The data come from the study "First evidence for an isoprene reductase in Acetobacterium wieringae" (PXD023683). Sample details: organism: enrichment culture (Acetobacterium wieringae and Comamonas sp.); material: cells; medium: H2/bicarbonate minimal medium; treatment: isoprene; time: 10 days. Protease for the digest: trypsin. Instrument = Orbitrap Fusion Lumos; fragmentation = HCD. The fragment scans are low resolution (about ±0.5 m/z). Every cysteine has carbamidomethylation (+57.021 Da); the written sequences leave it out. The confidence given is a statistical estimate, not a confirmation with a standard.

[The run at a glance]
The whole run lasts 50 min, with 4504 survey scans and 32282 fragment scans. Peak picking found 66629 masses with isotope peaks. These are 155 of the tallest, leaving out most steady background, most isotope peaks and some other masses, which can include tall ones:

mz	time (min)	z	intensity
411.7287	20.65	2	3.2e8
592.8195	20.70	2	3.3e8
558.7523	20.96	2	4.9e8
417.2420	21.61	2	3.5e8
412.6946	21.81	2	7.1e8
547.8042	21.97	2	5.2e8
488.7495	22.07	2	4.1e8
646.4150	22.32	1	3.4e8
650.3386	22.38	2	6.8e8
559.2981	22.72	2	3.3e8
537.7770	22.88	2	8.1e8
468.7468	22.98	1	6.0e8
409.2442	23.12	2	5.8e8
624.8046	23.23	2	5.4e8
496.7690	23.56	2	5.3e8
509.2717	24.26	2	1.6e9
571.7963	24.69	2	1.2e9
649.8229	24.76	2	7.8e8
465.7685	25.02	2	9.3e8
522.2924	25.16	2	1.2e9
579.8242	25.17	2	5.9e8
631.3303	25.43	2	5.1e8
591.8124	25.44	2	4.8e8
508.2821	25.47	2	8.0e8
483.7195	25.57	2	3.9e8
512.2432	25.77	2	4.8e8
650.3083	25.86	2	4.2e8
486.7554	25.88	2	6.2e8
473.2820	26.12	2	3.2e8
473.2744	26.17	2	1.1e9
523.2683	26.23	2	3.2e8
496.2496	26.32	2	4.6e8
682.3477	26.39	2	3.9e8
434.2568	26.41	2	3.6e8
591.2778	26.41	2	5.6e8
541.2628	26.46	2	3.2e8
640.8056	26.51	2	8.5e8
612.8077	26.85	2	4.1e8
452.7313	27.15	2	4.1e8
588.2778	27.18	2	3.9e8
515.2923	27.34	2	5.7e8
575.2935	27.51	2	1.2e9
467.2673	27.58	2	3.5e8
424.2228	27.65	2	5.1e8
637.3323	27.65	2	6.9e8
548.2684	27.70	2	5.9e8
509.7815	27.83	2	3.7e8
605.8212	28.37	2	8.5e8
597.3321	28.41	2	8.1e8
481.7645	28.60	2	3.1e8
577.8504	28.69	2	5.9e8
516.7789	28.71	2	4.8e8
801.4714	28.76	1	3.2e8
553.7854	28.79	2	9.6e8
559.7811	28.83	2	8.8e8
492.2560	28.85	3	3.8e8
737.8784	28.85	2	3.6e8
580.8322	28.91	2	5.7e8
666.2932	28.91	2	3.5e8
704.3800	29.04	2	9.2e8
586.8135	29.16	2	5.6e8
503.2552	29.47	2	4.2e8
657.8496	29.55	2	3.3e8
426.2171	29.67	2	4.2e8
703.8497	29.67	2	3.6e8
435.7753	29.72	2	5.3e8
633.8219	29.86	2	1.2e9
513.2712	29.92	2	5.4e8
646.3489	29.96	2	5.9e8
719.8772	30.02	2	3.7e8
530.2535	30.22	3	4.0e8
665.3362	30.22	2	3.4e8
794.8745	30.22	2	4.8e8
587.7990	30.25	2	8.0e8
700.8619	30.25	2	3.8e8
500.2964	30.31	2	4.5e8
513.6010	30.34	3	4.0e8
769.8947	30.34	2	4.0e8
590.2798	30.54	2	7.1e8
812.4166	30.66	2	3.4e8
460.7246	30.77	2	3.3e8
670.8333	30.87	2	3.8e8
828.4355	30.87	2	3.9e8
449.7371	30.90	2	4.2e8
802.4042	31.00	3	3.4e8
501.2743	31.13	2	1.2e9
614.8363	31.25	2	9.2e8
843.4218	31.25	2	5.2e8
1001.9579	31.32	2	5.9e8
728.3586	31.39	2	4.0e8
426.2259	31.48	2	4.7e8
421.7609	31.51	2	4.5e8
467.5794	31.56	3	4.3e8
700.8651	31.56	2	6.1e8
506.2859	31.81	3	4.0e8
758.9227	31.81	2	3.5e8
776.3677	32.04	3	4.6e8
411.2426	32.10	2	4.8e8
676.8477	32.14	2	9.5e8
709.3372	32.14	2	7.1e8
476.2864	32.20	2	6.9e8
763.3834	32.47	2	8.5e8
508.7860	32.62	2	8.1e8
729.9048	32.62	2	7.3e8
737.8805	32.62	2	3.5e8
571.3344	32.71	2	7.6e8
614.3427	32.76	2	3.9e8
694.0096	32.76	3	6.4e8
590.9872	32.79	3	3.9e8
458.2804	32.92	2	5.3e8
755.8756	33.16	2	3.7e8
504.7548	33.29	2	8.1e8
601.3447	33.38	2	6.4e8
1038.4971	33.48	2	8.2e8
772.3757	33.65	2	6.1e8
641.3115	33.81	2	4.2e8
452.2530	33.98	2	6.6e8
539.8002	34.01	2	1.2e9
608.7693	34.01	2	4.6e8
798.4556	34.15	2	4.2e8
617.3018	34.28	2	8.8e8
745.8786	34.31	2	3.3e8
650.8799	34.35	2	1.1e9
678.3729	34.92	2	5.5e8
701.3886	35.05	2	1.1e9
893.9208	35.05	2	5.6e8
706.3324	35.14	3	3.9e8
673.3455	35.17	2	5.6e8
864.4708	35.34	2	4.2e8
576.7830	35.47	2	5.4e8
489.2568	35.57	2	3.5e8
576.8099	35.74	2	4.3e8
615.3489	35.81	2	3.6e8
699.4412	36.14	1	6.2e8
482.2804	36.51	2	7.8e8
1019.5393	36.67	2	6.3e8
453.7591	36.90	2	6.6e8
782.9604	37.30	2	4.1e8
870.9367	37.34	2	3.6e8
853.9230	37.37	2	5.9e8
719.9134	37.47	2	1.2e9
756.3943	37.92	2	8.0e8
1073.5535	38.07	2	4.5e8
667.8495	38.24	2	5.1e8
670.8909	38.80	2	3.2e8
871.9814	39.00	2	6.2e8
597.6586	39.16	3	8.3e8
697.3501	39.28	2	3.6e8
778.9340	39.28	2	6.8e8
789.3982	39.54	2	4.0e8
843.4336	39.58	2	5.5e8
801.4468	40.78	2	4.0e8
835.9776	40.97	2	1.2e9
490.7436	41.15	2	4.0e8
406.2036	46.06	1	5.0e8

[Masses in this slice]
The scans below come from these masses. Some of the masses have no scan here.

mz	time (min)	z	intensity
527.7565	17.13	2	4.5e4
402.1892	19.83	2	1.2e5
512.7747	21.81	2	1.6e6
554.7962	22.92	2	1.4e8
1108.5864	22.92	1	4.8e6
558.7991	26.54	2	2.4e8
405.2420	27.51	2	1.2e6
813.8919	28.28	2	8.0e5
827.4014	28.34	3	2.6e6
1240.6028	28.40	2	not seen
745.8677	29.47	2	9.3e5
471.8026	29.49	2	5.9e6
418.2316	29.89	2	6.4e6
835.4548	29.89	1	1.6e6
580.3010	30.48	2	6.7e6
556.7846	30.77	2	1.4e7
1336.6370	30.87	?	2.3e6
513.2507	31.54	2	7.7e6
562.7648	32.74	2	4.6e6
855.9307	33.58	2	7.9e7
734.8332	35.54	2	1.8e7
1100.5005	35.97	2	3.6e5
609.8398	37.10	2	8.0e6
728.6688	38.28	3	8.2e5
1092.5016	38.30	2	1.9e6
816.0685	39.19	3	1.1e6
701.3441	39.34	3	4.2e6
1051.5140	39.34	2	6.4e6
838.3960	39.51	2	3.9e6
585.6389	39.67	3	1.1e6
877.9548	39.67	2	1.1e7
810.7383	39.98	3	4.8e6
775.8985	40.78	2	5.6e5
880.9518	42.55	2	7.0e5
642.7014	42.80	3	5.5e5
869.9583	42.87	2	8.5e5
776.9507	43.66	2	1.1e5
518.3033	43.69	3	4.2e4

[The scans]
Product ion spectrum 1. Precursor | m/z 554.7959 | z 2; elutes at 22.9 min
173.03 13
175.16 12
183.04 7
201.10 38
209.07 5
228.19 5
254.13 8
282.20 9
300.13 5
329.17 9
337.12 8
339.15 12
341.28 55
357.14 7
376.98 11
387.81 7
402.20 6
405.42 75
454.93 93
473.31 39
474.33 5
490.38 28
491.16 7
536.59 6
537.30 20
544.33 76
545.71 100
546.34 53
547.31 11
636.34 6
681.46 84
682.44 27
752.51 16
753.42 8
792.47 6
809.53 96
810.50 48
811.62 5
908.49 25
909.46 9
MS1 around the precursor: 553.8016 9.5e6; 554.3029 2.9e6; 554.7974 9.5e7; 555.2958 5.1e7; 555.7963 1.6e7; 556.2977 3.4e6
Suggested sequence: EAVGAHAANIR
ID confidence: near certain
Assignments: 545.71 -> p-H2O++; 809.53 -> y8; 454.93 -> y9++; 681.46 -> y6; 544.33 -> y5; 405.42 -> y8++; 341.28 -> y6++; 810.50 -> y8 isotope; 473.31 -> y4; 201.10 -> b2; 490.38 -> y10++; 682.44 -> y6 isotope; 908.49 -> y9; 537.30 -> a6; 752.51 -> y7; 173.03 -> a2; 339.15 -> b4-H2O; 175.16 -> y1; 376.98 -> y7++; 282.20 -> b3-H2O; 909.46 -> y9 isotope; 329.17 -> a4; 753.42 -> y7 isotope; 183.04 -> b2-H2O; 357.14 -> b4; 636.34 -> b7; 792.47 -> y8-NH3; 402.20 -> y3; 300.13 -> b3; 474.33 -> y4 isotope

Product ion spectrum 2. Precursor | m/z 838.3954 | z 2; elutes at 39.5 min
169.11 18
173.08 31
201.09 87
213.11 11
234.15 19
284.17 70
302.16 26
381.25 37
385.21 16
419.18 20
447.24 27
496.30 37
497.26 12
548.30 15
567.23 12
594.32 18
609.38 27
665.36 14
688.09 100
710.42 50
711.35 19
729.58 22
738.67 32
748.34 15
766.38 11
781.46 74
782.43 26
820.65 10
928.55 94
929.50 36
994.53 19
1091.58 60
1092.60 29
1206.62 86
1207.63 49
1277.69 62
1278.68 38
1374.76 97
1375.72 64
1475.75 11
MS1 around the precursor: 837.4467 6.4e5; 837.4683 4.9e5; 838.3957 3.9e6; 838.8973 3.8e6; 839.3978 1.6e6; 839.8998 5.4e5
Suggested sequence: AETPADYFATLDFSK
ID confidence: near certain
Assignments: 688.09 -> y12++; 1374.76 -> y12; 928.55 -> y8; 201.09 -> b2; 1206.62 -> y10; 781.46 -> y7; 284.17 -> b3-H2O; 1375.72 -> y12 isotope; 1277.69 -> y11; 1091.58 -> y9; 710.42 -> y6; 1207.63 -> y10 isotope; 1278.68 -> y11 isotope; 381.25 -> y3; 496.30 -> y4; 929.50 -> y8 isotope; 738.67 -> y13++; 173.08 -> a2; 1092.60 -> y9 isotope; 609.38 -> y5; 782.43 -> y7 isotope; 302.16 -> b3; 729.58 -> y13-H2O++; 711.35 -> y6 isotope; 234.15 -> y2; 748.34 -> b7; 497.26 -> y4 isotope; 567.23 -> b6-H2O; 1475.75 -> y13

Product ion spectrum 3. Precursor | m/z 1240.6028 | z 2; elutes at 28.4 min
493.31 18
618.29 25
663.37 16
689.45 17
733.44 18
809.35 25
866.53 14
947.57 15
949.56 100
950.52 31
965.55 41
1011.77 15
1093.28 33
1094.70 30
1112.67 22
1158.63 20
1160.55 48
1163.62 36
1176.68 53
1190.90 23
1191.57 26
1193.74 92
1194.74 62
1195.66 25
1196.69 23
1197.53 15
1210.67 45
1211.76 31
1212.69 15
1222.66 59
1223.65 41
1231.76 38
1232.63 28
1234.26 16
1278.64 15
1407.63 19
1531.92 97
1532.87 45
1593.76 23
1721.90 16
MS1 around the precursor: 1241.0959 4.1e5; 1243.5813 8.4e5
Suggested sequence: VPVYSGGVQSVEDTGGSGEKESVGR
ID confidence: very likely
Assignments: 1231.76 -> p-H2O++; 1163.62 -> y12; 1093.28 -> y22++; 1593.76 -> y16; 1407.63 -> y14; 1721.90 -> y17; 1278.64 -> y13; 1011.77 -> y21++

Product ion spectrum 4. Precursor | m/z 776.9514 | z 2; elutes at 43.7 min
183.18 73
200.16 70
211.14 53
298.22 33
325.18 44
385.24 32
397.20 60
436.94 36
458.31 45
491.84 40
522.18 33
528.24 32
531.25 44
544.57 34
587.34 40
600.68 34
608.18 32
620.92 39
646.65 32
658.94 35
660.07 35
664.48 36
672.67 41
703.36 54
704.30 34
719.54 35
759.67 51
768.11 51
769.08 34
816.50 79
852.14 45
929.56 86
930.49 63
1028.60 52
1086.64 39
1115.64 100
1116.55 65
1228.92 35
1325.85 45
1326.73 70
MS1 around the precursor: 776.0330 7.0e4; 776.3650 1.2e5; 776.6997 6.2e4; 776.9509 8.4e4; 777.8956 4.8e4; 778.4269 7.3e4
Suggested sequence: NLPLSVIIGDVDGLK
ID confidence: near certain
Assignments: 1115.64 -> y11; 929.56 -> y9; 816.50 -> y8; 200.16 -> a2; 1116.55 -> y11 isotope; 930.49 -> y9 isotope; 703.36 -> y7; 211.14 -> b2-NH3; 1028.60 -> y10; 768.11 -> p-H2O++; 1325.85 -> y13; 325.18 -> b3; 531.25 -> y5

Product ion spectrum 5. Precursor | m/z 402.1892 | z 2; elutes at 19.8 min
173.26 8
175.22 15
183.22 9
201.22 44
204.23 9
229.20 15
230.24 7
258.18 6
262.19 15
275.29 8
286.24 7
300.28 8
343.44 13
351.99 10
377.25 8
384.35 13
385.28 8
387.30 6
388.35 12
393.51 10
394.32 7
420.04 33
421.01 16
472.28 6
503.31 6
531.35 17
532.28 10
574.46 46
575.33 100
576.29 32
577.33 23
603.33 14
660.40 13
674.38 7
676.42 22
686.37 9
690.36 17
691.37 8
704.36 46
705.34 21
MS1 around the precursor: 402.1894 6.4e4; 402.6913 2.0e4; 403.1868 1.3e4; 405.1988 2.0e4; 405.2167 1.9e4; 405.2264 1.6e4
Suggested sequence: no peptide assigned

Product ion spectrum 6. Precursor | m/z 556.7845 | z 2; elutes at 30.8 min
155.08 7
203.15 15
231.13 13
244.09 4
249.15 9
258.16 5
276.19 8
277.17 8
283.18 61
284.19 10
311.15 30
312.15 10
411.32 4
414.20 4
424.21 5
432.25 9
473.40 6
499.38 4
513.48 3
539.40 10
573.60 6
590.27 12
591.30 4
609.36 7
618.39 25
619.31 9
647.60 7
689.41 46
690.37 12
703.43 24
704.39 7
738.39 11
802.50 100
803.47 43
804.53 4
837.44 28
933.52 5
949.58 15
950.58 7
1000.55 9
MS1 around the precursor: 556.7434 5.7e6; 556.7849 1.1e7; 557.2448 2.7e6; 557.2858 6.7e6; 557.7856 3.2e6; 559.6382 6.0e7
Suggested sequence: YFLAGEGVEK
ID confidence: near certain
Assignments: 802.50 -> y8; 283.18 -> a2; 689.41 -> y7; 803.47 -> y8 isotope; 311.15 -> b2; 837.44 -> b8; 618.39 -> y6; 949.58 -> y9; 690.37 -> y7 isotope; 738.39 -> b7; 432.25 -> y4; 619.31 -> y6 isotope; 276.19 -> y2; 950.58 -> y9 isotope; 258.16 -> y2-H2O; 424.21 -> b3; 414.20 -> y4-H2O

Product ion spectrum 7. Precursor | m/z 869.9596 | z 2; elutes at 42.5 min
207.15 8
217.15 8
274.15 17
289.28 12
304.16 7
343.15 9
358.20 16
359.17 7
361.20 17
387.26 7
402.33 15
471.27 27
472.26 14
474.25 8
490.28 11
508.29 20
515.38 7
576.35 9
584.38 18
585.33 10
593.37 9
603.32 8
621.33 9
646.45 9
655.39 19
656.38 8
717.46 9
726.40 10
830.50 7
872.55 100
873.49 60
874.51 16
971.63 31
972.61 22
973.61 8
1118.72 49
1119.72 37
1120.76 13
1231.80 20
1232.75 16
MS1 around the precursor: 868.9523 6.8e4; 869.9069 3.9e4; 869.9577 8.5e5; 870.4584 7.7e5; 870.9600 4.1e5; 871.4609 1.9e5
Suggested sequence: FSSGEIFVPEMLIAAK
ID confidence: near certain
Assignments: 872.55 -> y8; 873.49 -> y8 isotope; 1118.72 -> y10; 1119.72 -> y10 isotope; 971.63 -> y9; 972.61 -> y9 isotope; 1231.80 -> y11; 508.29 -> b5; 361.20 -> b4-H2O; 1232.75 -> y11 isotope; 402.33 -> y4; 289.28 -> y3; 490.28 -> b5-H2O; 593.37 -> a6; 621.33 -> b6; 646.45 -> y6; 603.32 -> b6-H2O; 207.15 -> a2; 217.15 -> b2-H2O; 304.16 -> b3-H2O; 515.38 -> y5

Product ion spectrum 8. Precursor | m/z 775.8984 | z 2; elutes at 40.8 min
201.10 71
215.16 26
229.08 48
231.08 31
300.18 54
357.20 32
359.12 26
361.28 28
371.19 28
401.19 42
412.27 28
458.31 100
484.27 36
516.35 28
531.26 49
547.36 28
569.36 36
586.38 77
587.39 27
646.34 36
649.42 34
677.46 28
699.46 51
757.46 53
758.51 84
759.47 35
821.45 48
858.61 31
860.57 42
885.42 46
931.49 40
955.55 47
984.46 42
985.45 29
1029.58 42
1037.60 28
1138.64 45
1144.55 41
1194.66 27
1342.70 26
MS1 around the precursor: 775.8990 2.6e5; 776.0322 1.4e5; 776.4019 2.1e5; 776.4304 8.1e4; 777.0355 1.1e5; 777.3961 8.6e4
Suggested sequence: DIALTDYIN(deam)GLDVK
ID confidence: near certain
Assignments: 201.10 -> a2; 300.18 -> b3; 531.26 -> y5; 229.08 -> b2; 1138.64 -> y10; 646.34 -> y6; 759.47 -> y7; 371.19 -> y7-H2O++; 361.28 -> y3; 1037.60 -> y9

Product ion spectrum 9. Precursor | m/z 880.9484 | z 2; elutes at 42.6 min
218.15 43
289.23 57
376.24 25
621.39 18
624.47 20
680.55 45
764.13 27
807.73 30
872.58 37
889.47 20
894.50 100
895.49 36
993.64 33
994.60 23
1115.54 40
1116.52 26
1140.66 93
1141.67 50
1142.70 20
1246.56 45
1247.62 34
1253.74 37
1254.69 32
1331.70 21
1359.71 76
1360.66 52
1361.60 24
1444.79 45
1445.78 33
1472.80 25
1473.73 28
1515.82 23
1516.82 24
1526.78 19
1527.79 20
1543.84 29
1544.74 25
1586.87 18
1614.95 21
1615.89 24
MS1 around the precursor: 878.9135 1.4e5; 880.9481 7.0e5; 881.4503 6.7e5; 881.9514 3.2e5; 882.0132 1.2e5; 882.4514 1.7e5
Relative to scan 7, this peptide measures about 21.98 Da heavier. The peaks in common include scan 7's b6 and y3. Moved by the same mass: that scan's y8 to 894.50, y9 to 993.64, y10 to 1140.66, y11 to 1253.74.
Suggested sequence: FSSGEIFVPEMLIAAK with a sodium ion in place of a proton (+21.982 Da) (unlocalised)
ID confidence: very likely
Assignments: 894.50 -> y8; 1140.66 -> y10; 1359.71 -> b12; 289.23 -> y3; 1360.66 -> b12 isotope; 1141.67 -> y10 isotope; 1246.56 -> b11; 218.15 -> y2; 1115.54 -> b10; 1253.74 -> y11; 895.49 -> y8 isotope; 1247.62 -> b11 isotope; 993.64 -> y9; 1254.69 -> y11 isotope; 807.73 -> y15++; 1543.84 -> b14; 1473.73 -> b13 isotope; 764.13 -> y14++; 1116.52 -> b10 isotope; 1472.80 -> b13; 1544.74 -> b14 isotope; 1615.89 -> b15 isotope; 994.60 -> y9 isotope; 1515.82 -> a14; 1614.95 -> b15; 1331.70 -> a12; 1527.79 -> y14 isotope; 1526.78 -> y14; 621.39 -> b6; 1586.87 -> a15

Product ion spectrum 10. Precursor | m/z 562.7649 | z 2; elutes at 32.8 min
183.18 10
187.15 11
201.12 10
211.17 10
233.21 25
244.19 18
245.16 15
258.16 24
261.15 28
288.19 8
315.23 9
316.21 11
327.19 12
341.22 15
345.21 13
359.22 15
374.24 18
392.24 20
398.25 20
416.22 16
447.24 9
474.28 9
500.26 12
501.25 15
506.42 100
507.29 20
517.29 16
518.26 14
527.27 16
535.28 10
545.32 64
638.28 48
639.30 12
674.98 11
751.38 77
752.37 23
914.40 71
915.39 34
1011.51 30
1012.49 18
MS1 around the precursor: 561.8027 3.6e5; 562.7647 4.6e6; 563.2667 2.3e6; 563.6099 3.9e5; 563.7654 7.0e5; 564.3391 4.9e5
Suggested sequence: IPYLMDCGR
ID confidence: near certain
Assignments: 506.42 -> y8++; 751.38 -> y6; 914.40 -> y7; 638.28 -> y5; 915.39 -> y7 isotope; 1011.51 -> y8; 752.37 -> y6 isotope; 392.24 -> y3; 507.29 -> y4; 374.24 -> b3; 1012.49 -> y8 isotope; 639.30 -> y5 isotope; 211.17 -> b2; 183.18 -> a2

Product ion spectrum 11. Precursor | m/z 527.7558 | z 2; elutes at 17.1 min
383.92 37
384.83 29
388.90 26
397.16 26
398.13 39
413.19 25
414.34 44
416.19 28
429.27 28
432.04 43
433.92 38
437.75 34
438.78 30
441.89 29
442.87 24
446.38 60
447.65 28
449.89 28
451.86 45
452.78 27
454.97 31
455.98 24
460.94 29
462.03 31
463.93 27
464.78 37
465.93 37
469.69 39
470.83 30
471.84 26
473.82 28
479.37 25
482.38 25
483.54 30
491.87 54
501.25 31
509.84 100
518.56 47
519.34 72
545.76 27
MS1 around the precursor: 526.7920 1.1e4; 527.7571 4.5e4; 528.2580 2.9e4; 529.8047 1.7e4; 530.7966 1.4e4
Suggested sequence: YDEKKEDK
ID confidence: very likely
Assignments: 519.34 -> y4; 518.56 -> p-H2O++

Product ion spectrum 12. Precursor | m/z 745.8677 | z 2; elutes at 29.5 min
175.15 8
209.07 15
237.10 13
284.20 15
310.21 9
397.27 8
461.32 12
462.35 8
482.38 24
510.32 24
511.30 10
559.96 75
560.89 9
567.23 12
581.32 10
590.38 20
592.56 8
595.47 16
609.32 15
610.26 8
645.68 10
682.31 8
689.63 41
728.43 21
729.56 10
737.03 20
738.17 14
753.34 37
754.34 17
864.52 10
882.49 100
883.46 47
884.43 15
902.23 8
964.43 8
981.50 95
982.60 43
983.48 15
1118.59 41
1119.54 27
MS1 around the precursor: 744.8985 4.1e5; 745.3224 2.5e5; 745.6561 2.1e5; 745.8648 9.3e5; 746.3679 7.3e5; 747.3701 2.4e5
Suggested sequence: ISTAHVEYETANR
ID confidence: near certain
Assignments: 882.49 -> y7; 981.50 -> y8; 559.96 -> y9++; 883.46 -> y7 isotope; 982.60 -> y8 isotope; 689.63 -> y12++; 1118.59 -> y9; 753.34 -> y6; 1119.54 -> y9 isotope; 482.38 -> a5 or y8-H2O++; 510.32 -> b5; 737.03 -> p-H2O++; 590.38 -> y5; 754.34 -> y6 isotope; 595.47 -> y10++; 284.20 -> b3-H2O; 609.32 -> b6; 461.32 -> y4; 511.30 -> b5 isotope; 864.52 -> y7-H2O; 175.15 -> y1; 964.43 -> y8-NH3

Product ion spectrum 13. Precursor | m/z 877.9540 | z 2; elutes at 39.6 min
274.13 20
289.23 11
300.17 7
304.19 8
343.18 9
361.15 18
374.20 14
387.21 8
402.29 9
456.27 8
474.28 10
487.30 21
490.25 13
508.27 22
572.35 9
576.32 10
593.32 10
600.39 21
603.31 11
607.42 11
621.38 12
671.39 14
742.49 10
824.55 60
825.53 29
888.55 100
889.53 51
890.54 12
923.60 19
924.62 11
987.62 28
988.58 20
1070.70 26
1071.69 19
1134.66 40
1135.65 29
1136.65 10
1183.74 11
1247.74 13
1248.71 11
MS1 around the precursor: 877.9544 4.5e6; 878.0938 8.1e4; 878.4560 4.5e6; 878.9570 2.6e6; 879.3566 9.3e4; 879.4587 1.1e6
Against scan 7, this peptide measures about 15.99 Da heavier. Shared peaks include scan 7's b5, b6, y3 and y4. Shifted by that mass: scan 7's y8 to 888.55, y9 to 987.62, y10 to 1134.66, y11 to 1247.74.
Suggested sequence: FSSGEIFVPEM(ox)LIAAK
ID confidence: very likely
Assignments: 888.55 -> y8; 889.53 -> y8 isotope; 1134.66 -> y10; 1135.65 -> y10 isotope; 987.62 -> y9; 508.27 -> b5; 988.58 -> y9 isotope; 361.15 -> b4-H2O; 1247.74 -> y11; 490.25 -> b5-H2O; 621.38 -> b6; 603.31 -> b6-H2O; 1248.71 -> y11 isotope; 289.23 -> y3; 593.32 -> a6; 402.29 -> y4; 304.19 -> b3-H2O

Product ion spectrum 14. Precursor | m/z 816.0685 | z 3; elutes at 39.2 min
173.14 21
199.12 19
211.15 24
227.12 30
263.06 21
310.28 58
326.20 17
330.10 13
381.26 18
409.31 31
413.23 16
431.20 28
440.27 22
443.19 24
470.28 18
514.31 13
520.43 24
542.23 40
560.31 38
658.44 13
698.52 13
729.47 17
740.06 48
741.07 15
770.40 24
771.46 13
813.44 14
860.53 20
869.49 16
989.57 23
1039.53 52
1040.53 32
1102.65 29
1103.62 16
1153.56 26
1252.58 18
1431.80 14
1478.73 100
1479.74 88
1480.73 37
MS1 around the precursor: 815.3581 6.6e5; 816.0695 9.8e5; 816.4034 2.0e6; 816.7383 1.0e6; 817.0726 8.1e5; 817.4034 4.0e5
Suggested sequence: M(ox)DPTVPLVVPEVNPEDLDWHK
ID confidence: near certain
Assignments: 1478.73 -> y12; 1479.74 -> y12 isotope; 1039.53 -> y8; 740.06 -> y12++; 542.23 -> b5-H2O; 560.31 -> b5; 1040.53 -> y8 isotope; 1153.56 -> y9; 520.43 -> y8++; 770.40 -> b7; 443.19 -> b4-H2O; 263.06 -> b2; 1252.58 -> y10; 470.28 -> y3; 869.49 -> b8; 813.44 -> y6; 771.46 -> b7 isotope; 698.52 -> y5

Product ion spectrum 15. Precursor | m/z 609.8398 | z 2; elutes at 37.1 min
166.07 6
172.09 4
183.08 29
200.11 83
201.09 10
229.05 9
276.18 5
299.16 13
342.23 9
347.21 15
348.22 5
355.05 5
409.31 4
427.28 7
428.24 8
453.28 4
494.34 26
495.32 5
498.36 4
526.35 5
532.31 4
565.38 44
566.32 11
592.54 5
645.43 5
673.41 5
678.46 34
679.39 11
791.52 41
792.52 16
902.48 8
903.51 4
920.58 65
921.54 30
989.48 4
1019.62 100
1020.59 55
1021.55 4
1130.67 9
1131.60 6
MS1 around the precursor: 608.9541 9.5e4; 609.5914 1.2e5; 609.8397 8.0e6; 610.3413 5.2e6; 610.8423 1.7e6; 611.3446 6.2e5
Suggested sequence: AQVELLAFAEK
ID confidence: near certain
Assignments: 1019.62 -> y9; 200.11 -> b2; 920.58 -> y8; 1020.59 -> y9 isotope; 565.38 -> y5; 791.52 -> y7; 678.46 -> y6; 921.54 -> y8 isotope; 183.08 -> b2-NH3; 494.34 -> y4; 792.52 -> y7 isotope; 347.21 -> y3; 299.16 -> b3; 679.39 -> y6 isotope; 566.32 -> y5 isotope; 1130.67 -> y10-NH3; 428.24 -> b4; 902.48 -> y8-H2O; 1131.60 -> y10-NH3 isotope; 495.32 -> y4 isotope; 276.18 -> y2; 172.09 -> a2

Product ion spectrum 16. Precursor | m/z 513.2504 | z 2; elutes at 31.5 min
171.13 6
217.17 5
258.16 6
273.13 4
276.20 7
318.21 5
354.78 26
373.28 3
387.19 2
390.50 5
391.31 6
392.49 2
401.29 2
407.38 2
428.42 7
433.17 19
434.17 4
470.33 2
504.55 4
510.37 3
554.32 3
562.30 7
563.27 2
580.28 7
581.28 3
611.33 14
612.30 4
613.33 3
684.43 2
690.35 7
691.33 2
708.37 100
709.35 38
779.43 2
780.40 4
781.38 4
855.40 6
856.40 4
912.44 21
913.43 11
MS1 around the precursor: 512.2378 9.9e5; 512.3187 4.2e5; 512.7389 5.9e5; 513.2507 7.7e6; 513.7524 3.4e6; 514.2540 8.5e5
Suggested sequence: LGFPGYDEK
ID confidence: near certain
Assignments: 708.37 -> y6; 709.35 -> y6 isotope; 354.78 -> y6++; 912.44 -> y8; 611.33 -> y5; 913.43 -> y8 isotope; 428.42 -> y7++; 276.20 -> y2; 690.35 -> y6-H2O; 391.31 -> y3; 855.40 -> y7; 171.13 -> b2; 258.16 -> y2-H2O; 318.21 -> b3; 856.40 -> y7 isotope; 612.30 -> y5 isotope; 554.32 -> y4; 373.28 -> y3-H2O; 392.49 -> y3 isotope

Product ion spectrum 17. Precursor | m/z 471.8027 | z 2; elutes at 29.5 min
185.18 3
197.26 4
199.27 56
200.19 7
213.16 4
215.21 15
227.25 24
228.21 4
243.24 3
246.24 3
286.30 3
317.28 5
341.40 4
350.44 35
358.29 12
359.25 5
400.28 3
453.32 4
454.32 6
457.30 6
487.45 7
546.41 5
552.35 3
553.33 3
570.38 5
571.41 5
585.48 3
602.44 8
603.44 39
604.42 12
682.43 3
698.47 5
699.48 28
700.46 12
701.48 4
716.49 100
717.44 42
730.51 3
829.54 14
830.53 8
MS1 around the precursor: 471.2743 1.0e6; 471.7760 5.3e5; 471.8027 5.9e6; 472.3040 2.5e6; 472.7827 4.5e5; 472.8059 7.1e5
Suggested sequence: IIIGTQAVK
ID confidence: near certain
Assignments: 716.49 -> y7; 199.27 -> a2; 717.44 -> y7 isotope; 603.44 -> y6; 699.48 -> y7-NH3; 227.25 -> b2; 829.54 -> y8; 700.46 -> y7-NH3 isotope; 604.42 -> y6 isotope; 830.53 -> y8 isotope; 317.28 -> y3; 546.41 -> y5; 698.47 -> y7-H2O; 585.48 -> y6-H2O; 246.24 -> y2

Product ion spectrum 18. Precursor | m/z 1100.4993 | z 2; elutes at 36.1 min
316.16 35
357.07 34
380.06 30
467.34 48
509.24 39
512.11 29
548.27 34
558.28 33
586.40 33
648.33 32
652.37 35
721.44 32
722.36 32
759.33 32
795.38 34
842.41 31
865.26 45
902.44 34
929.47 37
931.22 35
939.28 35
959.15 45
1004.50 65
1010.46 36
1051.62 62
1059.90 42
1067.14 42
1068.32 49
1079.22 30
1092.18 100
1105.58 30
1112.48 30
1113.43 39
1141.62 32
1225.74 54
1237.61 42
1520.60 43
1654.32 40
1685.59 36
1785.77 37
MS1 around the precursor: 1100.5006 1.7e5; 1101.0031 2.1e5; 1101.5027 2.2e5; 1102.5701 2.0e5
Suggested sequence: QNLEETNM(ox)GYDLEVEMIR
ID confidence: toss-up
Assignments: 1004.50 -> y8; 467.34 -> b4-H2O; 548.27 -> y4

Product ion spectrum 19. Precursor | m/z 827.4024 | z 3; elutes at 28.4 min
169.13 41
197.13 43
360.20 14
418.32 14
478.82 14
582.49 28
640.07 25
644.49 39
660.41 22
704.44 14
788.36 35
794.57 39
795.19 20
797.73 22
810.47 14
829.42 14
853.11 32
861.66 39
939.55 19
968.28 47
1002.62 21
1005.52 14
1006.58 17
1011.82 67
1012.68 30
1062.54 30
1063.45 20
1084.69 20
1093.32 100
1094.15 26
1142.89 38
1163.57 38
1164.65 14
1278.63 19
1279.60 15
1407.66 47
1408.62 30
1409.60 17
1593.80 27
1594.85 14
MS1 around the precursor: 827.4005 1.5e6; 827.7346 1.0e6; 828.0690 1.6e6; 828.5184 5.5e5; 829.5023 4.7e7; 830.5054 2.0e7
The same neutral mass as scan 3, at another charge and at about the same time. Recurring here: scan 3's y12, y13, y14, y16, y21++ and y22++.
Suggested sequence: VPVYSGGVQSVEDTGGSGEKESVGR
ID confidence: near certain
Assignments: 1093.32 -> y22++; 1011.82 -> y21++; 1407.66 -> y14; 968.28 -> y20++; 197.13 -> b2; 169.13 -> a2; 794.57 -> y24+++; 861.66 -> y17++; 1142.89 -> y23++; 1163.57 -> y12; 788.36 -> y16-H2O++ or y24-H2O+++; 1062.54 -> y11; 1408.62 -> y14 isotope; 582.49 -> y12++; 1593.80 -> y16; 640.07 -> y13++; 660.41 -> b7; 797.73 -> y16++; 1002.62 -> y21-H2O++; 1063.45 -> y11 isotope; 1278.63 -> y13; 939.55 -> y19++; 1279.60 -> y13 isotope; 810.47 -> b17++; 1005.52 -> y10; 704.44 -> y14++; 418.32 -> y4; 1594.85 -> y16 isotope; 1164.65 -> y12 isotope

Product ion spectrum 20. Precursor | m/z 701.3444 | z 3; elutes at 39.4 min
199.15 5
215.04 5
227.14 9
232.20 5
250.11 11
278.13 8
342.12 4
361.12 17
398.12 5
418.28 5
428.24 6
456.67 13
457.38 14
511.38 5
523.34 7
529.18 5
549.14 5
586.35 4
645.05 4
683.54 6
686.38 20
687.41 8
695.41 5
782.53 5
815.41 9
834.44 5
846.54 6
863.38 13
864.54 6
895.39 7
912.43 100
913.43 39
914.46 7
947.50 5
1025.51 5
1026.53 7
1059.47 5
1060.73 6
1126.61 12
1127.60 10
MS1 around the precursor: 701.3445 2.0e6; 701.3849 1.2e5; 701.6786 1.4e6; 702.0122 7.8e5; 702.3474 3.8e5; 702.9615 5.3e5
Suggested sequence: NYSAIAGDAITIPEYFSNR
ID confidence: near certain
Assignments: 912.43 -> y7; 913.43 -> y7 isotope; 686.38 -> y5; 456.67 -> y7++; 863.38 -> b9; 1126.61 -> y9; 250.11 -> a2; 1127.60 -> y9 isotope; 815.41 -> y6; 278.13 -> b2; 687.41 -> y5 isotope; 523.34 -> y4; 895.39 -> y7-NH3; 864.54 -> b9 isotope; 695.41 -> p-H2O+++; 1025.51 -> y8; 418.28 -> b4-H2O; 1059.47 -> b11-H2O

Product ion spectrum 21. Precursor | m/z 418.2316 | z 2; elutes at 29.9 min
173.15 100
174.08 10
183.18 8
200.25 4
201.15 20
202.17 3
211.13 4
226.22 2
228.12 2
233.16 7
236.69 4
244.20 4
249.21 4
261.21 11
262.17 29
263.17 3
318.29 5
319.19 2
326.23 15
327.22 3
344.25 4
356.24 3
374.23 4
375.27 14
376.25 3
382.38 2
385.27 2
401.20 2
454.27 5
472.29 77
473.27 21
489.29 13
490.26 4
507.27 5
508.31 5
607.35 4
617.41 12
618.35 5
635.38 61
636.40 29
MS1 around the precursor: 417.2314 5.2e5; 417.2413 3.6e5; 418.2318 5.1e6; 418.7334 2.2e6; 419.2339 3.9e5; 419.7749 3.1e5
Suggested sequence: SLYPLDK
ID confidence: near certain
Assignments: 173.15 -> a2; 472.29 -> y4; 635.38 -> y5; 636.40 -> y5 isotope; 262.17 -> y2; 473.27 -> y4 isotope; 201.15 -> b2; 375.27 -> y3; 617.41 -> y5-H2O; 183.18 -> b2-H2O; 454.27 -> y4-H2O; 318.29 -> y5++; 236.69 -> y4++; 244.20 -> y2-H2O; 376.25 -> y3 isotope

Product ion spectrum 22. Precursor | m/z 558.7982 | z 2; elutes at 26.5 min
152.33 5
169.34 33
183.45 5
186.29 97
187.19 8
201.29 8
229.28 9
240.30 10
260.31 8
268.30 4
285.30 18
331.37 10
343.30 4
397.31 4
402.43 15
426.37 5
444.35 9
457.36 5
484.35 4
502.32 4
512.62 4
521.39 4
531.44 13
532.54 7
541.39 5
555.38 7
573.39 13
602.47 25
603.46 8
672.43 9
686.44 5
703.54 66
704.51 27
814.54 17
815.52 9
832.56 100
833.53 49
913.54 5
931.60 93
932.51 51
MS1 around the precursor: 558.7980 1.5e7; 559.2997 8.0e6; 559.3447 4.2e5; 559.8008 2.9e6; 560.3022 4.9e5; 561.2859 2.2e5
Suggested sequence: GQVETAEAAIK
ID confidence: near certain
Assignments: 832.56 -> y8; 186.29 -> b2; 931.60 -> y9; 703.54 -> y7; 932.51 -> y9 isotope; 833.53 -> y8 isotope; 704.51 -> y7 isotope; 602.47 -> y6; 285.30 -> b3; 814.54 -> y8-H2O; 402.43 -> y4; 531.44 -> y5; 331.37 -> y3; 260.31 -> y2; 603.46 -> y6 isotope; 913.54 -> y9-H2O; 457.36 -> y9-H2O++; 686.44 -> y7-NH3; 521.39 -> y10-H2O++; 343.30 -> y7-H2O++; 268.30 -> b3-NH3; 397.31 -> b4-NH3

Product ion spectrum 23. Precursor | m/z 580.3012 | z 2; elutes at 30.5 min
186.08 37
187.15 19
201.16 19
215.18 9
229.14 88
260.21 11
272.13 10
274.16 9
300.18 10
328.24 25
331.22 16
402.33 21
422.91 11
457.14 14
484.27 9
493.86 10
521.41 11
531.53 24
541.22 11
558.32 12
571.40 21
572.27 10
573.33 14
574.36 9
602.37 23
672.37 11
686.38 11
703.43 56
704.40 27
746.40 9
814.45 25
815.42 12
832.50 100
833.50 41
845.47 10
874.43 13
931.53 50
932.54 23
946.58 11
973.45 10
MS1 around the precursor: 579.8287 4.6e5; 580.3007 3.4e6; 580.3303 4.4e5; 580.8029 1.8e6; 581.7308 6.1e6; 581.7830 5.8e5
Relative to scan 22, the neutral mass is about 43.01 Da heavier. The peaks in common include that scan's y2, y3, y4, y6, y7, y8 and y9. Moved by the same mass: scan 22's b2 to 229.14, b3 to 328.24.
Suggested sequence: (carb)-GQVETAEAAIK
ID confidence: likely
Assignments: 832.50 -> y8; 229.14 -> b2; 703.43 -> y7; 931.53 -> y9; 833.50 -> y8 isotope; 704.40 -> y7 isotope; 328.24 -> b3; 814.45 -> y8-H2O; 932.54 -> y9 isotope; 602.37 -> y6; 402.33 -> y4; 571.40 -> p-H2O++; 201.16 -> a2; 331.22 -> y3; 457.14 -> b4; 558.32 -> b5; 541.22 -> b5-NH3; 260.21 -> y2; 686.38 -> y7-NH3; 300.18 -> a3

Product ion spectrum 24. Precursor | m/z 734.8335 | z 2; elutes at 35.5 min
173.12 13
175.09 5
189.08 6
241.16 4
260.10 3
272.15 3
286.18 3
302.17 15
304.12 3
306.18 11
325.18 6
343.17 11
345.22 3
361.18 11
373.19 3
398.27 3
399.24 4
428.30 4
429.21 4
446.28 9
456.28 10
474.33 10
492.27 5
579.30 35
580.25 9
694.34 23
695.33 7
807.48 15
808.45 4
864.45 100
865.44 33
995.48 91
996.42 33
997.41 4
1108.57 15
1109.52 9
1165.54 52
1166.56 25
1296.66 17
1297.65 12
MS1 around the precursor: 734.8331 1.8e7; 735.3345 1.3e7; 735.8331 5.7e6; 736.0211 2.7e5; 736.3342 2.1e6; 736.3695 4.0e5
Suggested sequence: TAMGLMGLDSGEMR
ID confidence: near certain
Assignments: 864.45 -> y8; 995.48 -> y9; 1165.54 -> y11; 579.30 -> y5; 996.42 -> y9 isotope; 865.44 -> y8 isotope; 1166.56 -> y11 isotope; 694.34 -> y6; 1296.66 -> y12; 1108.57 -> y10; 807.48 -> y7; 173.12 -> b2; 1297.65 -> y12 isotope; 361.18 -> b4; 306.18 -> y2; 343.17 -> b4-H2O; 474.33 -> b5; 456.28 -> b5-H2O; 580.25 -> y5 isotope; 1109.52 -> y10 isotope; 446.28 -> a5; 695.33 -> y6 isotope; 492.27 -> y4; 175.09 -> y1; 808.45 -> y7 isotope; 286.18 -> b3-H2O; 304.12 -> b3

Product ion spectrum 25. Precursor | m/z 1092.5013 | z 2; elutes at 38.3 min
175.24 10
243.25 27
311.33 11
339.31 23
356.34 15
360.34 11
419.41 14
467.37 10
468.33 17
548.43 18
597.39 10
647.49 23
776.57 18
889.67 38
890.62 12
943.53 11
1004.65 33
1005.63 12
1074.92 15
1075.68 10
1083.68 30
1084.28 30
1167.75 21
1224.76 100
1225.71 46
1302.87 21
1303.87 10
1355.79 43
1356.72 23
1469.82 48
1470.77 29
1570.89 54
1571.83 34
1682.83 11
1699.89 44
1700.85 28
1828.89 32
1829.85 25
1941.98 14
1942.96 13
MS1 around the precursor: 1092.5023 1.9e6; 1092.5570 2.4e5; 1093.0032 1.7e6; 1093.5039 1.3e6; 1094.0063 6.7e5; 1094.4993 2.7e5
Suggested sequence: QNLEETNMGYDLEVEMIR
ID confidence: near certain
Assignments: 1224.76 -> y10; 1570.89 -> y13; 1469.82 -> y12; 1225.71 -> y10 isotope; 1699.89 -> y14; 1355.79 -> y11; 889.67 -> y7; 1571.83 -> y13 isotope; 1004.65 -> y8; 1828.89 -> y15; 1083.68 -> p-H2O++; 1470.77 -> y12 isotope; 1700.85 -> y14 isotope; 243.25 -> b2; 1829.85 -> y15 isotope; 339.31 -> b3-NH3; 647.49 -> y5; 1356.72 -> y11 isotope; 1167.75 -> y9; 776.57 -> y6; 548.43 -> y4; 468.33 -> b4-NH3; 356.34 -> b3; 419.41 -> y3; 1941.98 -> y16; 1942.96 -> y16 isotope; 890.62 -> y7 isotope; 1005.63 -> y8 isotope; 943.53 -> b8-NH3; 1682.83 -> y14-NH3; 597.39 -> b5-NH3; 467.37 -> b4-H2O; 175.24 -> y1

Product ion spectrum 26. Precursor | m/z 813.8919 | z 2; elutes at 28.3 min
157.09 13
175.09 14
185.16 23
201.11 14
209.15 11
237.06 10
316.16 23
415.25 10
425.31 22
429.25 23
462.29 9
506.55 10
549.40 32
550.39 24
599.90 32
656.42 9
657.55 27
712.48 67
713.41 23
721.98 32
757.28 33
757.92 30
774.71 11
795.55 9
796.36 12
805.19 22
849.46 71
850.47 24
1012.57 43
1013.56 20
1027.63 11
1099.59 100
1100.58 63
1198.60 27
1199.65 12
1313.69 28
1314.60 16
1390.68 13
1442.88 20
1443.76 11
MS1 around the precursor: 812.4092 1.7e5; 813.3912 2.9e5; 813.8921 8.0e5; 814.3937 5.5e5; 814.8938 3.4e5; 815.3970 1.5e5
Suggested sequence: IAEDVSYHYSSSLR
ID confidence: near certain
Assignments: 1099.59 -> y9; 849.46 -> y7; 712.48 -> y6; 1100.58 -> y9 isotope; 1012.57 -> y8; 757.28 -> y13++; 599.90 -> y10++; 721.98 -> y12++; 549.40 -> y5; 1313.69 -> y11; 657.55 -> y11++; 1198.60 -> y10; 850.47 -> y7 isotope; 713.41 -> y6 isotope; 429.25 -> b4; 185.16 -> b2; 425.31 -> y7++; 805.19 -> p-H2O++; 1013.56 -> y8 isotope; 1442.88 -> y12; 1314.60 -> y11 isotope; 175.09 -> y1; 157.09 -> y1-H2O or a2; 1199.65 -> y10 isotope; 1443.76 -> y12 isotope; 462.29 -> y4

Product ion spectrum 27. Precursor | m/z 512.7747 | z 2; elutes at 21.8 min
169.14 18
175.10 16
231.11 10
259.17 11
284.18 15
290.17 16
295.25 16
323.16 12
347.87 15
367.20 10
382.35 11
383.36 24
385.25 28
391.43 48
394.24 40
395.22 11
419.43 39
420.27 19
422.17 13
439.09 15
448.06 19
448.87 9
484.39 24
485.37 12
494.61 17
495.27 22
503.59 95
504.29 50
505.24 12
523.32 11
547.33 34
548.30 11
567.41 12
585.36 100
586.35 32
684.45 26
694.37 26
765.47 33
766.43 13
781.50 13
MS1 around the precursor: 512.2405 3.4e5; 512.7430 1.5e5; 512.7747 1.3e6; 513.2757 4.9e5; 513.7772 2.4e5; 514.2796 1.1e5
Suggested sequence: EGGPVTVTHK
ID confidence: near certain
Assignments: 585.36 -> y5; 503.59 -> p-H2O++; 391.43 -> y7++; 586.35 -> y5 isotope; 385.25 -> y3; 684.45 -> y6; 484.39 -> y4; 169.14 -> b2-H2O; 284.18 -> y2; 422.17 -> b5-H2O; 781.50 -> y7; 323.16 -> b4-H2O; 523.32 -> b6-H2O; 367.20 -> y3-H2O

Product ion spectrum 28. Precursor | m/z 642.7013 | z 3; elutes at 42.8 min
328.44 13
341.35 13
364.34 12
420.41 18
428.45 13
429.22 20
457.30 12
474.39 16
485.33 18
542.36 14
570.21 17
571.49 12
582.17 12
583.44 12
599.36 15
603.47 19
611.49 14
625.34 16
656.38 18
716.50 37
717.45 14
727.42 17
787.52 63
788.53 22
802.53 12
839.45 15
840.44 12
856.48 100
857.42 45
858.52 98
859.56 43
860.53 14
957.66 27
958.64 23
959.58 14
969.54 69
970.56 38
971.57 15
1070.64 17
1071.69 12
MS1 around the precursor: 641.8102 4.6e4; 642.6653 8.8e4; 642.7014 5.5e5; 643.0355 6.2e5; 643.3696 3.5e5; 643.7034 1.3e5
Suggested sequence: KVAENNAEIVAALETLIK
ID confidence: near certain
Assignments: 856.48 -> b8; 858.52 -> y8; 969.54 -> b9; 787.52 -> y7; 857.42 -> b8 isotope; 859.56 -> y8 isotope; 970.56 -> b9 isotope; 716.50 -> y6; 957.66 -> y9; 788.53 -> y7 isotope; 603.47 -> y5; 485.33 -> b9++; 656.38 -> b6; 1070.64 -> y10; 727.42 -> b7; 570.21 -> b11++; 474.39 -> y4; 839.45 -> b8-NH3; 542.36 -> b5; 717.45 -> y6 isotope; 364.34 -> b7++; 457.30 -> y4-NH3; 1071.69 -> y10 isotope

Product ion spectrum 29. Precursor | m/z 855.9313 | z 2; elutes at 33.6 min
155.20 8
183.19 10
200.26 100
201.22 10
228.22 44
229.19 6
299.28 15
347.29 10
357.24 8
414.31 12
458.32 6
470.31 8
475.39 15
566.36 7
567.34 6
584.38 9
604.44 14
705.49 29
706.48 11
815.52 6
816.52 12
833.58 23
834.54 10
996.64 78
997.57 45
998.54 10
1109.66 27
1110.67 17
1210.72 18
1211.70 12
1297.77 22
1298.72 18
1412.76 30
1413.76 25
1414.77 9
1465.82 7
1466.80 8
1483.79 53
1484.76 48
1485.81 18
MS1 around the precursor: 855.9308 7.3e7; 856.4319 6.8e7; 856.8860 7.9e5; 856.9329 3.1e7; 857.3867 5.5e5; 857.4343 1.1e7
Suggested sequence: NIADSTIYQTEQSLK
ID confidence: near certain
Assignments: 200.26 -> a2; 996.64 -> y8; 1483.79 -> y13; 1484.76 -> y13 isotope; 997.57 -> y8 isotope; 228.22 -> b2; 1412.76 -> y12; 705.49 -> y6; 1109.66 -> y9; 1413.76 -> y12 isotope; 833.58 -> y7; 1297.77 -> y11; 1298.72 -> y11 isotope; 1210.72 -> y10; 1110.67 -> y9 isotope; 299.28 -> b3; 475.39 -> y4; 604.44 -> y5; 1211.70 -> y10 isotope; 816.52 -> y7-NH3; 414.31 -> b4; 706.48 -> y6 isotope; 347.29 -> y3; 834.54 -> y7 isotope; 584.38 -> b6-H2O; 1466.80 -> y13-NH3; 1465.82 -> y13-H2O; 815.52 -> y7-H2O; 458.32 -> y4-NH3

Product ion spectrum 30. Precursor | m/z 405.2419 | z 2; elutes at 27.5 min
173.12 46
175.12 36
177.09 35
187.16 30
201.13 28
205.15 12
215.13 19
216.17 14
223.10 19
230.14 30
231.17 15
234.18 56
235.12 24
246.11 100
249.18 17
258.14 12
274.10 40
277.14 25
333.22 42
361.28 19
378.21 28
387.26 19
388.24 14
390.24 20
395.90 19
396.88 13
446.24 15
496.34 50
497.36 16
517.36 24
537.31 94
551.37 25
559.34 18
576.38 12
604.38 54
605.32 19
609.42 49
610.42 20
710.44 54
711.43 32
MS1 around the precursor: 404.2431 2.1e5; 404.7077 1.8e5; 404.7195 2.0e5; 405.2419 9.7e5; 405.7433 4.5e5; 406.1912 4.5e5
Suggested sequence: VTIYVSK
ID confidence: near certain
Assignments: 234.18 -> y2; 710.44 -> y6; 496.34 -> y4; 609.42 -> y5; 173.12 -> a2; 333.22 -> y3; 711.43 -> y6 isotope; 201.13 -> b2; 610.42 -> y5 isotope; 497.36 -> y4 isotope; 576.38 -> b5

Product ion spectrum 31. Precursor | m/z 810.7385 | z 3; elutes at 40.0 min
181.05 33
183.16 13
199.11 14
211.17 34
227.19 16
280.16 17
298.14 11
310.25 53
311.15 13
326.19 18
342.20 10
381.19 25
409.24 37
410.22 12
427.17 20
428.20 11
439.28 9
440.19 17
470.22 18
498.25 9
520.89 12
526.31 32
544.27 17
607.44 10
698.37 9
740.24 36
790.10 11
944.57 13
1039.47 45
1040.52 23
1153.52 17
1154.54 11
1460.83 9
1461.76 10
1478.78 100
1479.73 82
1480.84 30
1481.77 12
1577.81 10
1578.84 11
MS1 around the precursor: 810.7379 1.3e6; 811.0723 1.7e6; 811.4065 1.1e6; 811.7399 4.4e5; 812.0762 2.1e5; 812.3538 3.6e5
Compared with scan 14, this peptide measures about 15.99 Da lighter. Recurring here: scan 14's y3, y5, y8, y9, y12 and y12++. Moved by the same mass: scan 14's b5 to 544.27.
Suggested sequence: MDPTVPLVVPEVNPEDLDWHK
ID confidence: very likely
Assignments: 1478.78 -> y12; 1479.73 -> y12 isotope; 1039.47 -> y8; 740.24 -> y12++; 526.31 -> b5-H2O or y13+++; 1040.52 -> y8 isotope; 427.17 -> b4-H2O; 326.19 -> b3-H2O; 470.22 -> y3; 1153.52 -> y9; 544.27 -> b5; 1154.54 -> y9 isotope; 1578.84 -> y13 isotope; 1577.81 -> y13; 698.37 -> y5

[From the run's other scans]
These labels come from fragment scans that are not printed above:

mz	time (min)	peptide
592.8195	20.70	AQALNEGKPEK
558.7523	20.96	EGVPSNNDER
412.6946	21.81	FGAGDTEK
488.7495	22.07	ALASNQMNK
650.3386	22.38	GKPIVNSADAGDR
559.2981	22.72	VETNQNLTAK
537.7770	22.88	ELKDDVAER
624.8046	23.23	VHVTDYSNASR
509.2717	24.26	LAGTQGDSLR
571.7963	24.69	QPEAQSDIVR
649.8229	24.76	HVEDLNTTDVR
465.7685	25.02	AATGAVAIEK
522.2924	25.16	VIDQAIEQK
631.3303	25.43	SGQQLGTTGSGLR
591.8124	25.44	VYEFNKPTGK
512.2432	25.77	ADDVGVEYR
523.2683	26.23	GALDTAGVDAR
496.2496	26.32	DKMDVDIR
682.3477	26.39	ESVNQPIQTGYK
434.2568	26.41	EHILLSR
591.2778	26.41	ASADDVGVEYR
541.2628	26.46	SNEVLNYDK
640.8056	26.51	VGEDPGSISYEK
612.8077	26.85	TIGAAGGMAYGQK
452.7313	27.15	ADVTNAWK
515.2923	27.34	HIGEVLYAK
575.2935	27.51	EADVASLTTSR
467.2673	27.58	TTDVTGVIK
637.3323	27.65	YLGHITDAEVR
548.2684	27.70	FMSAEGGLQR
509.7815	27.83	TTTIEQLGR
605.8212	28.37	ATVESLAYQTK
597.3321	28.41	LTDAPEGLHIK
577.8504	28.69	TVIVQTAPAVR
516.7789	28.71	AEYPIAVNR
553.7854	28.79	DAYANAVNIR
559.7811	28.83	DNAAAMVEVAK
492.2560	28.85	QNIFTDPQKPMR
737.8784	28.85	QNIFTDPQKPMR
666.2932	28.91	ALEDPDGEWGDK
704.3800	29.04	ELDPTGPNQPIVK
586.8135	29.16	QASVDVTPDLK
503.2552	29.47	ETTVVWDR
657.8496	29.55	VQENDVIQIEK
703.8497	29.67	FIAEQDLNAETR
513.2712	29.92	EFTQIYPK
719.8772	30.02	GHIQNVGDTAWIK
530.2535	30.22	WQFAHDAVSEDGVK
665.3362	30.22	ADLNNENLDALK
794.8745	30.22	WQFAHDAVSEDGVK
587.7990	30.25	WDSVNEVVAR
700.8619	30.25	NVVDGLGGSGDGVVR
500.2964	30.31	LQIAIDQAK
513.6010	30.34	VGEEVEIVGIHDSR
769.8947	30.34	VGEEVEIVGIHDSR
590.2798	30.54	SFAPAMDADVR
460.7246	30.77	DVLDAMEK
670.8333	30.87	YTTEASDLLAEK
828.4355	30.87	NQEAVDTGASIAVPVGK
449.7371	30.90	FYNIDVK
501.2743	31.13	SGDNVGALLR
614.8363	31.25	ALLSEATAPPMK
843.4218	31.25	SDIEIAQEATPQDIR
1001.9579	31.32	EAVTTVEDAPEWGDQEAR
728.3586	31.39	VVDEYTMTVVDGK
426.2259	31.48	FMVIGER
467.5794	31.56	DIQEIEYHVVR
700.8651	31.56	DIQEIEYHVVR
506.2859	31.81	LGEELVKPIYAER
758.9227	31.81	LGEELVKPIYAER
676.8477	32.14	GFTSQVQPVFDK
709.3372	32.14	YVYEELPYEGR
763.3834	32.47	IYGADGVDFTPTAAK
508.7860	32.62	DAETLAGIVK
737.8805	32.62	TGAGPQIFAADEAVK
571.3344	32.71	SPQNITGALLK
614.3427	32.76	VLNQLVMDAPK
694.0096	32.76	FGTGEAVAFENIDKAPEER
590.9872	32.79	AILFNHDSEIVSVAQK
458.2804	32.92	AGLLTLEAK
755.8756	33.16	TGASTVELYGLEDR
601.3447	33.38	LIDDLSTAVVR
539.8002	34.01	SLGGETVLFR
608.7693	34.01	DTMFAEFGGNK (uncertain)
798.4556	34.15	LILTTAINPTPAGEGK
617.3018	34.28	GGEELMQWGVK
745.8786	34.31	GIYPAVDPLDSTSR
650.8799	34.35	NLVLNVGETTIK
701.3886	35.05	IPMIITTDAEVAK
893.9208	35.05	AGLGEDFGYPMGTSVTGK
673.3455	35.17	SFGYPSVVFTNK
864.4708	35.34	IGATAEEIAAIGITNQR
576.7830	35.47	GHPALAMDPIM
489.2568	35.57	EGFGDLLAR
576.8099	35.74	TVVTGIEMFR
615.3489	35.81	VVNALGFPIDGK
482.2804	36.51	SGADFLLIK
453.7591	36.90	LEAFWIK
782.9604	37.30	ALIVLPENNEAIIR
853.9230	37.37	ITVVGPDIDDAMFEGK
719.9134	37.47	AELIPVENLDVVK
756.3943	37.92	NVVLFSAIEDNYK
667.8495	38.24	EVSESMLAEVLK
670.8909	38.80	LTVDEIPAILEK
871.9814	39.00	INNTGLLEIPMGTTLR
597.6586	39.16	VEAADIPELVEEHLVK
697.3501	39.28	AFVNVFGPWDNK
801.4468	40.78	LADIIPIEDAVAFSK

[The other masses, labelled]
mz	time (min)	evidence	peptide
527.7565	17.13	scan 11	YDEKKEDK
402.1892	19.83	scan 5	unknown
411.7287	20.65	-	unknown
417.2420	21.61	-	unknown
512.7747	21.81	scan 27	EGGPVTVTHK
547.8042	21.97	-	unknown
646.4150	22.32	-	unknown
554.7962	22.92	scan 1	EAVGAHAANIR
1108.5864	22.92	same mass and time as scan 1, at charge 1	EAVGAHAANIR
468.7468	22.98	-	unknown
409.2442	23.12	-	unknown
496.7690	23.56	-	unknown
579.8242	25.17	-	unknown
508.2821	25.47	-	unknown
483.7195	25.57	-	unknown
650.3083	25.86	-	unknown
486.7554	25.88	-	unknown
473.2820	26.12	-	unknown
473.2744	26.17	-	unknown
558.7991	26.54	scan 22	GQVETAEAAIK
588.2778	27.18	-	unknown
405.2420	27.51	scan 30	VTIYVSK
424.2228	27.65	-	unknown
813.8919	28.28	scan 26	IAEDVSYHYSSSLR
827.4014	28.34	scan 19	VPVYSGGVQSVEDTGGSGEKESVGR
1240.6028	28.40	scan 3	VPVYSGGVQSVEDTGGSGEKESVGR
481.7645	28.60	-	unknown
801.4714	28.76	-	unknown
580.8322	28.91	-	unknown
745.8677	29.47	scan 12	ISTAHVEYETANR
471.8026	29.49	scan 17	IIIGTQAVK
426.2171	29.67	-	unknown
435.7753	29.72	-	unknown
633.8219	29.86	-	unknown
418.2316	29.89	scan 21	SLYPLDK
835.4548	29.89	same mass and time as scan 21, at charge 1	SLYPLDK
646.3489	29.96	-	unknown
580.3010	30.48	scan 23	(carb)-GQVETAEAAIK (uncertain)
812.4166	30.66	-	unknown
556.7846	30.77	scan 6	YFLAGEGVEK
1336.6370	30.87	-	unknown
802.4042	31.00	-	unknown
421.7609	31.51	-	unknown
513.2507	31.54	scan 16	LGFPGYDEK
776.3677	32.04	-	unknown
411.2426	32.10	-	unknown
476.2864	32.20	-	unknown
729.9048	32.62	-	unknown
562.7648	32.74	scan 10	IPYLMDCGR
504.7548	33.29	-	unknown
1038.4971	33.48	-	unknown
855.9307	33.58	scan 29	NIADSTIYQTEQSLK
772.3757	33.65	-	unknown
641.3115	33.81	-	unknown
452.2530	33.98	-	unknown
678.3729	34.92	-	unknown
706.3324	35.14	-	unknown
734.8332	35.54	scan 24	TAMGLMGLDSGEMR
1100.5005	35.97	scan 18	QNLEETNM(ox)GYDLEVEMIR (uncertain)
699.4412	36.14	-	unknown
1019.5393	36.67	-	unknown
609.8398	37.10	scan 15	AQVELLAFAEK
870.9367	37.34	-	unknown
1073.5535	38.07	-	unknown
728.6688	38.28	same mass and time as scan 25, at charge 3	QNLEETNMGYDLEVEMIR
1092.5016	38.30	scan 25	QNLEETNMGYDLEVEMIR
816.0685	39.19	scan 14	M(ox)DPTVPLVVPEVNPEDLDWHK
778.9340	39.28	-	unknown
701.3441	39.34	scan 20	NYSAIAGDAITIPEYFSNR
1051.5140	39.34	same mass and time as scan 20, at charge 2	NYSAIAGDAITIPEYFSNR
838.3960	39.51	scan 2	AETPADYFATLDFSK
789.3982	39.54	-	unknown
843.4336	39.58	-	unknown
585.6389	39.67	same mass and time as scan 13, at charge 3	FSSGEIFVPEM(ox)LIAAK
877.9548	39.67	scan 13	FSSGEIFVPEM(ox)LIAAK
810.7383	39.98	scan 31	MDPTVPLVVPEVNPEDLDWHK
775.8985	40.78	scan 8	DIALTDYIN(deam)GLDVK
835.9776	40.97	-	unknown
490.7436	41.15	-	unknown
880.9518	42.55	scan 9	FSSGEIFVPEMLIAAK, carrying a sodium ion in place of a proton (+21.982 Da) at an undetermined site
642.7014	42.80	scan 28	KVAENNAEIVAALETLIK
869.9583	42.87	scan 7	FSSGEIFVPEMLIAAK
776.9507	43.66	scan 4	NLPLSVIIGDVDGLK
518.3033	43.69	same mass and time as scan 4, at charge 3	NLPLSVIIGDVDGLK
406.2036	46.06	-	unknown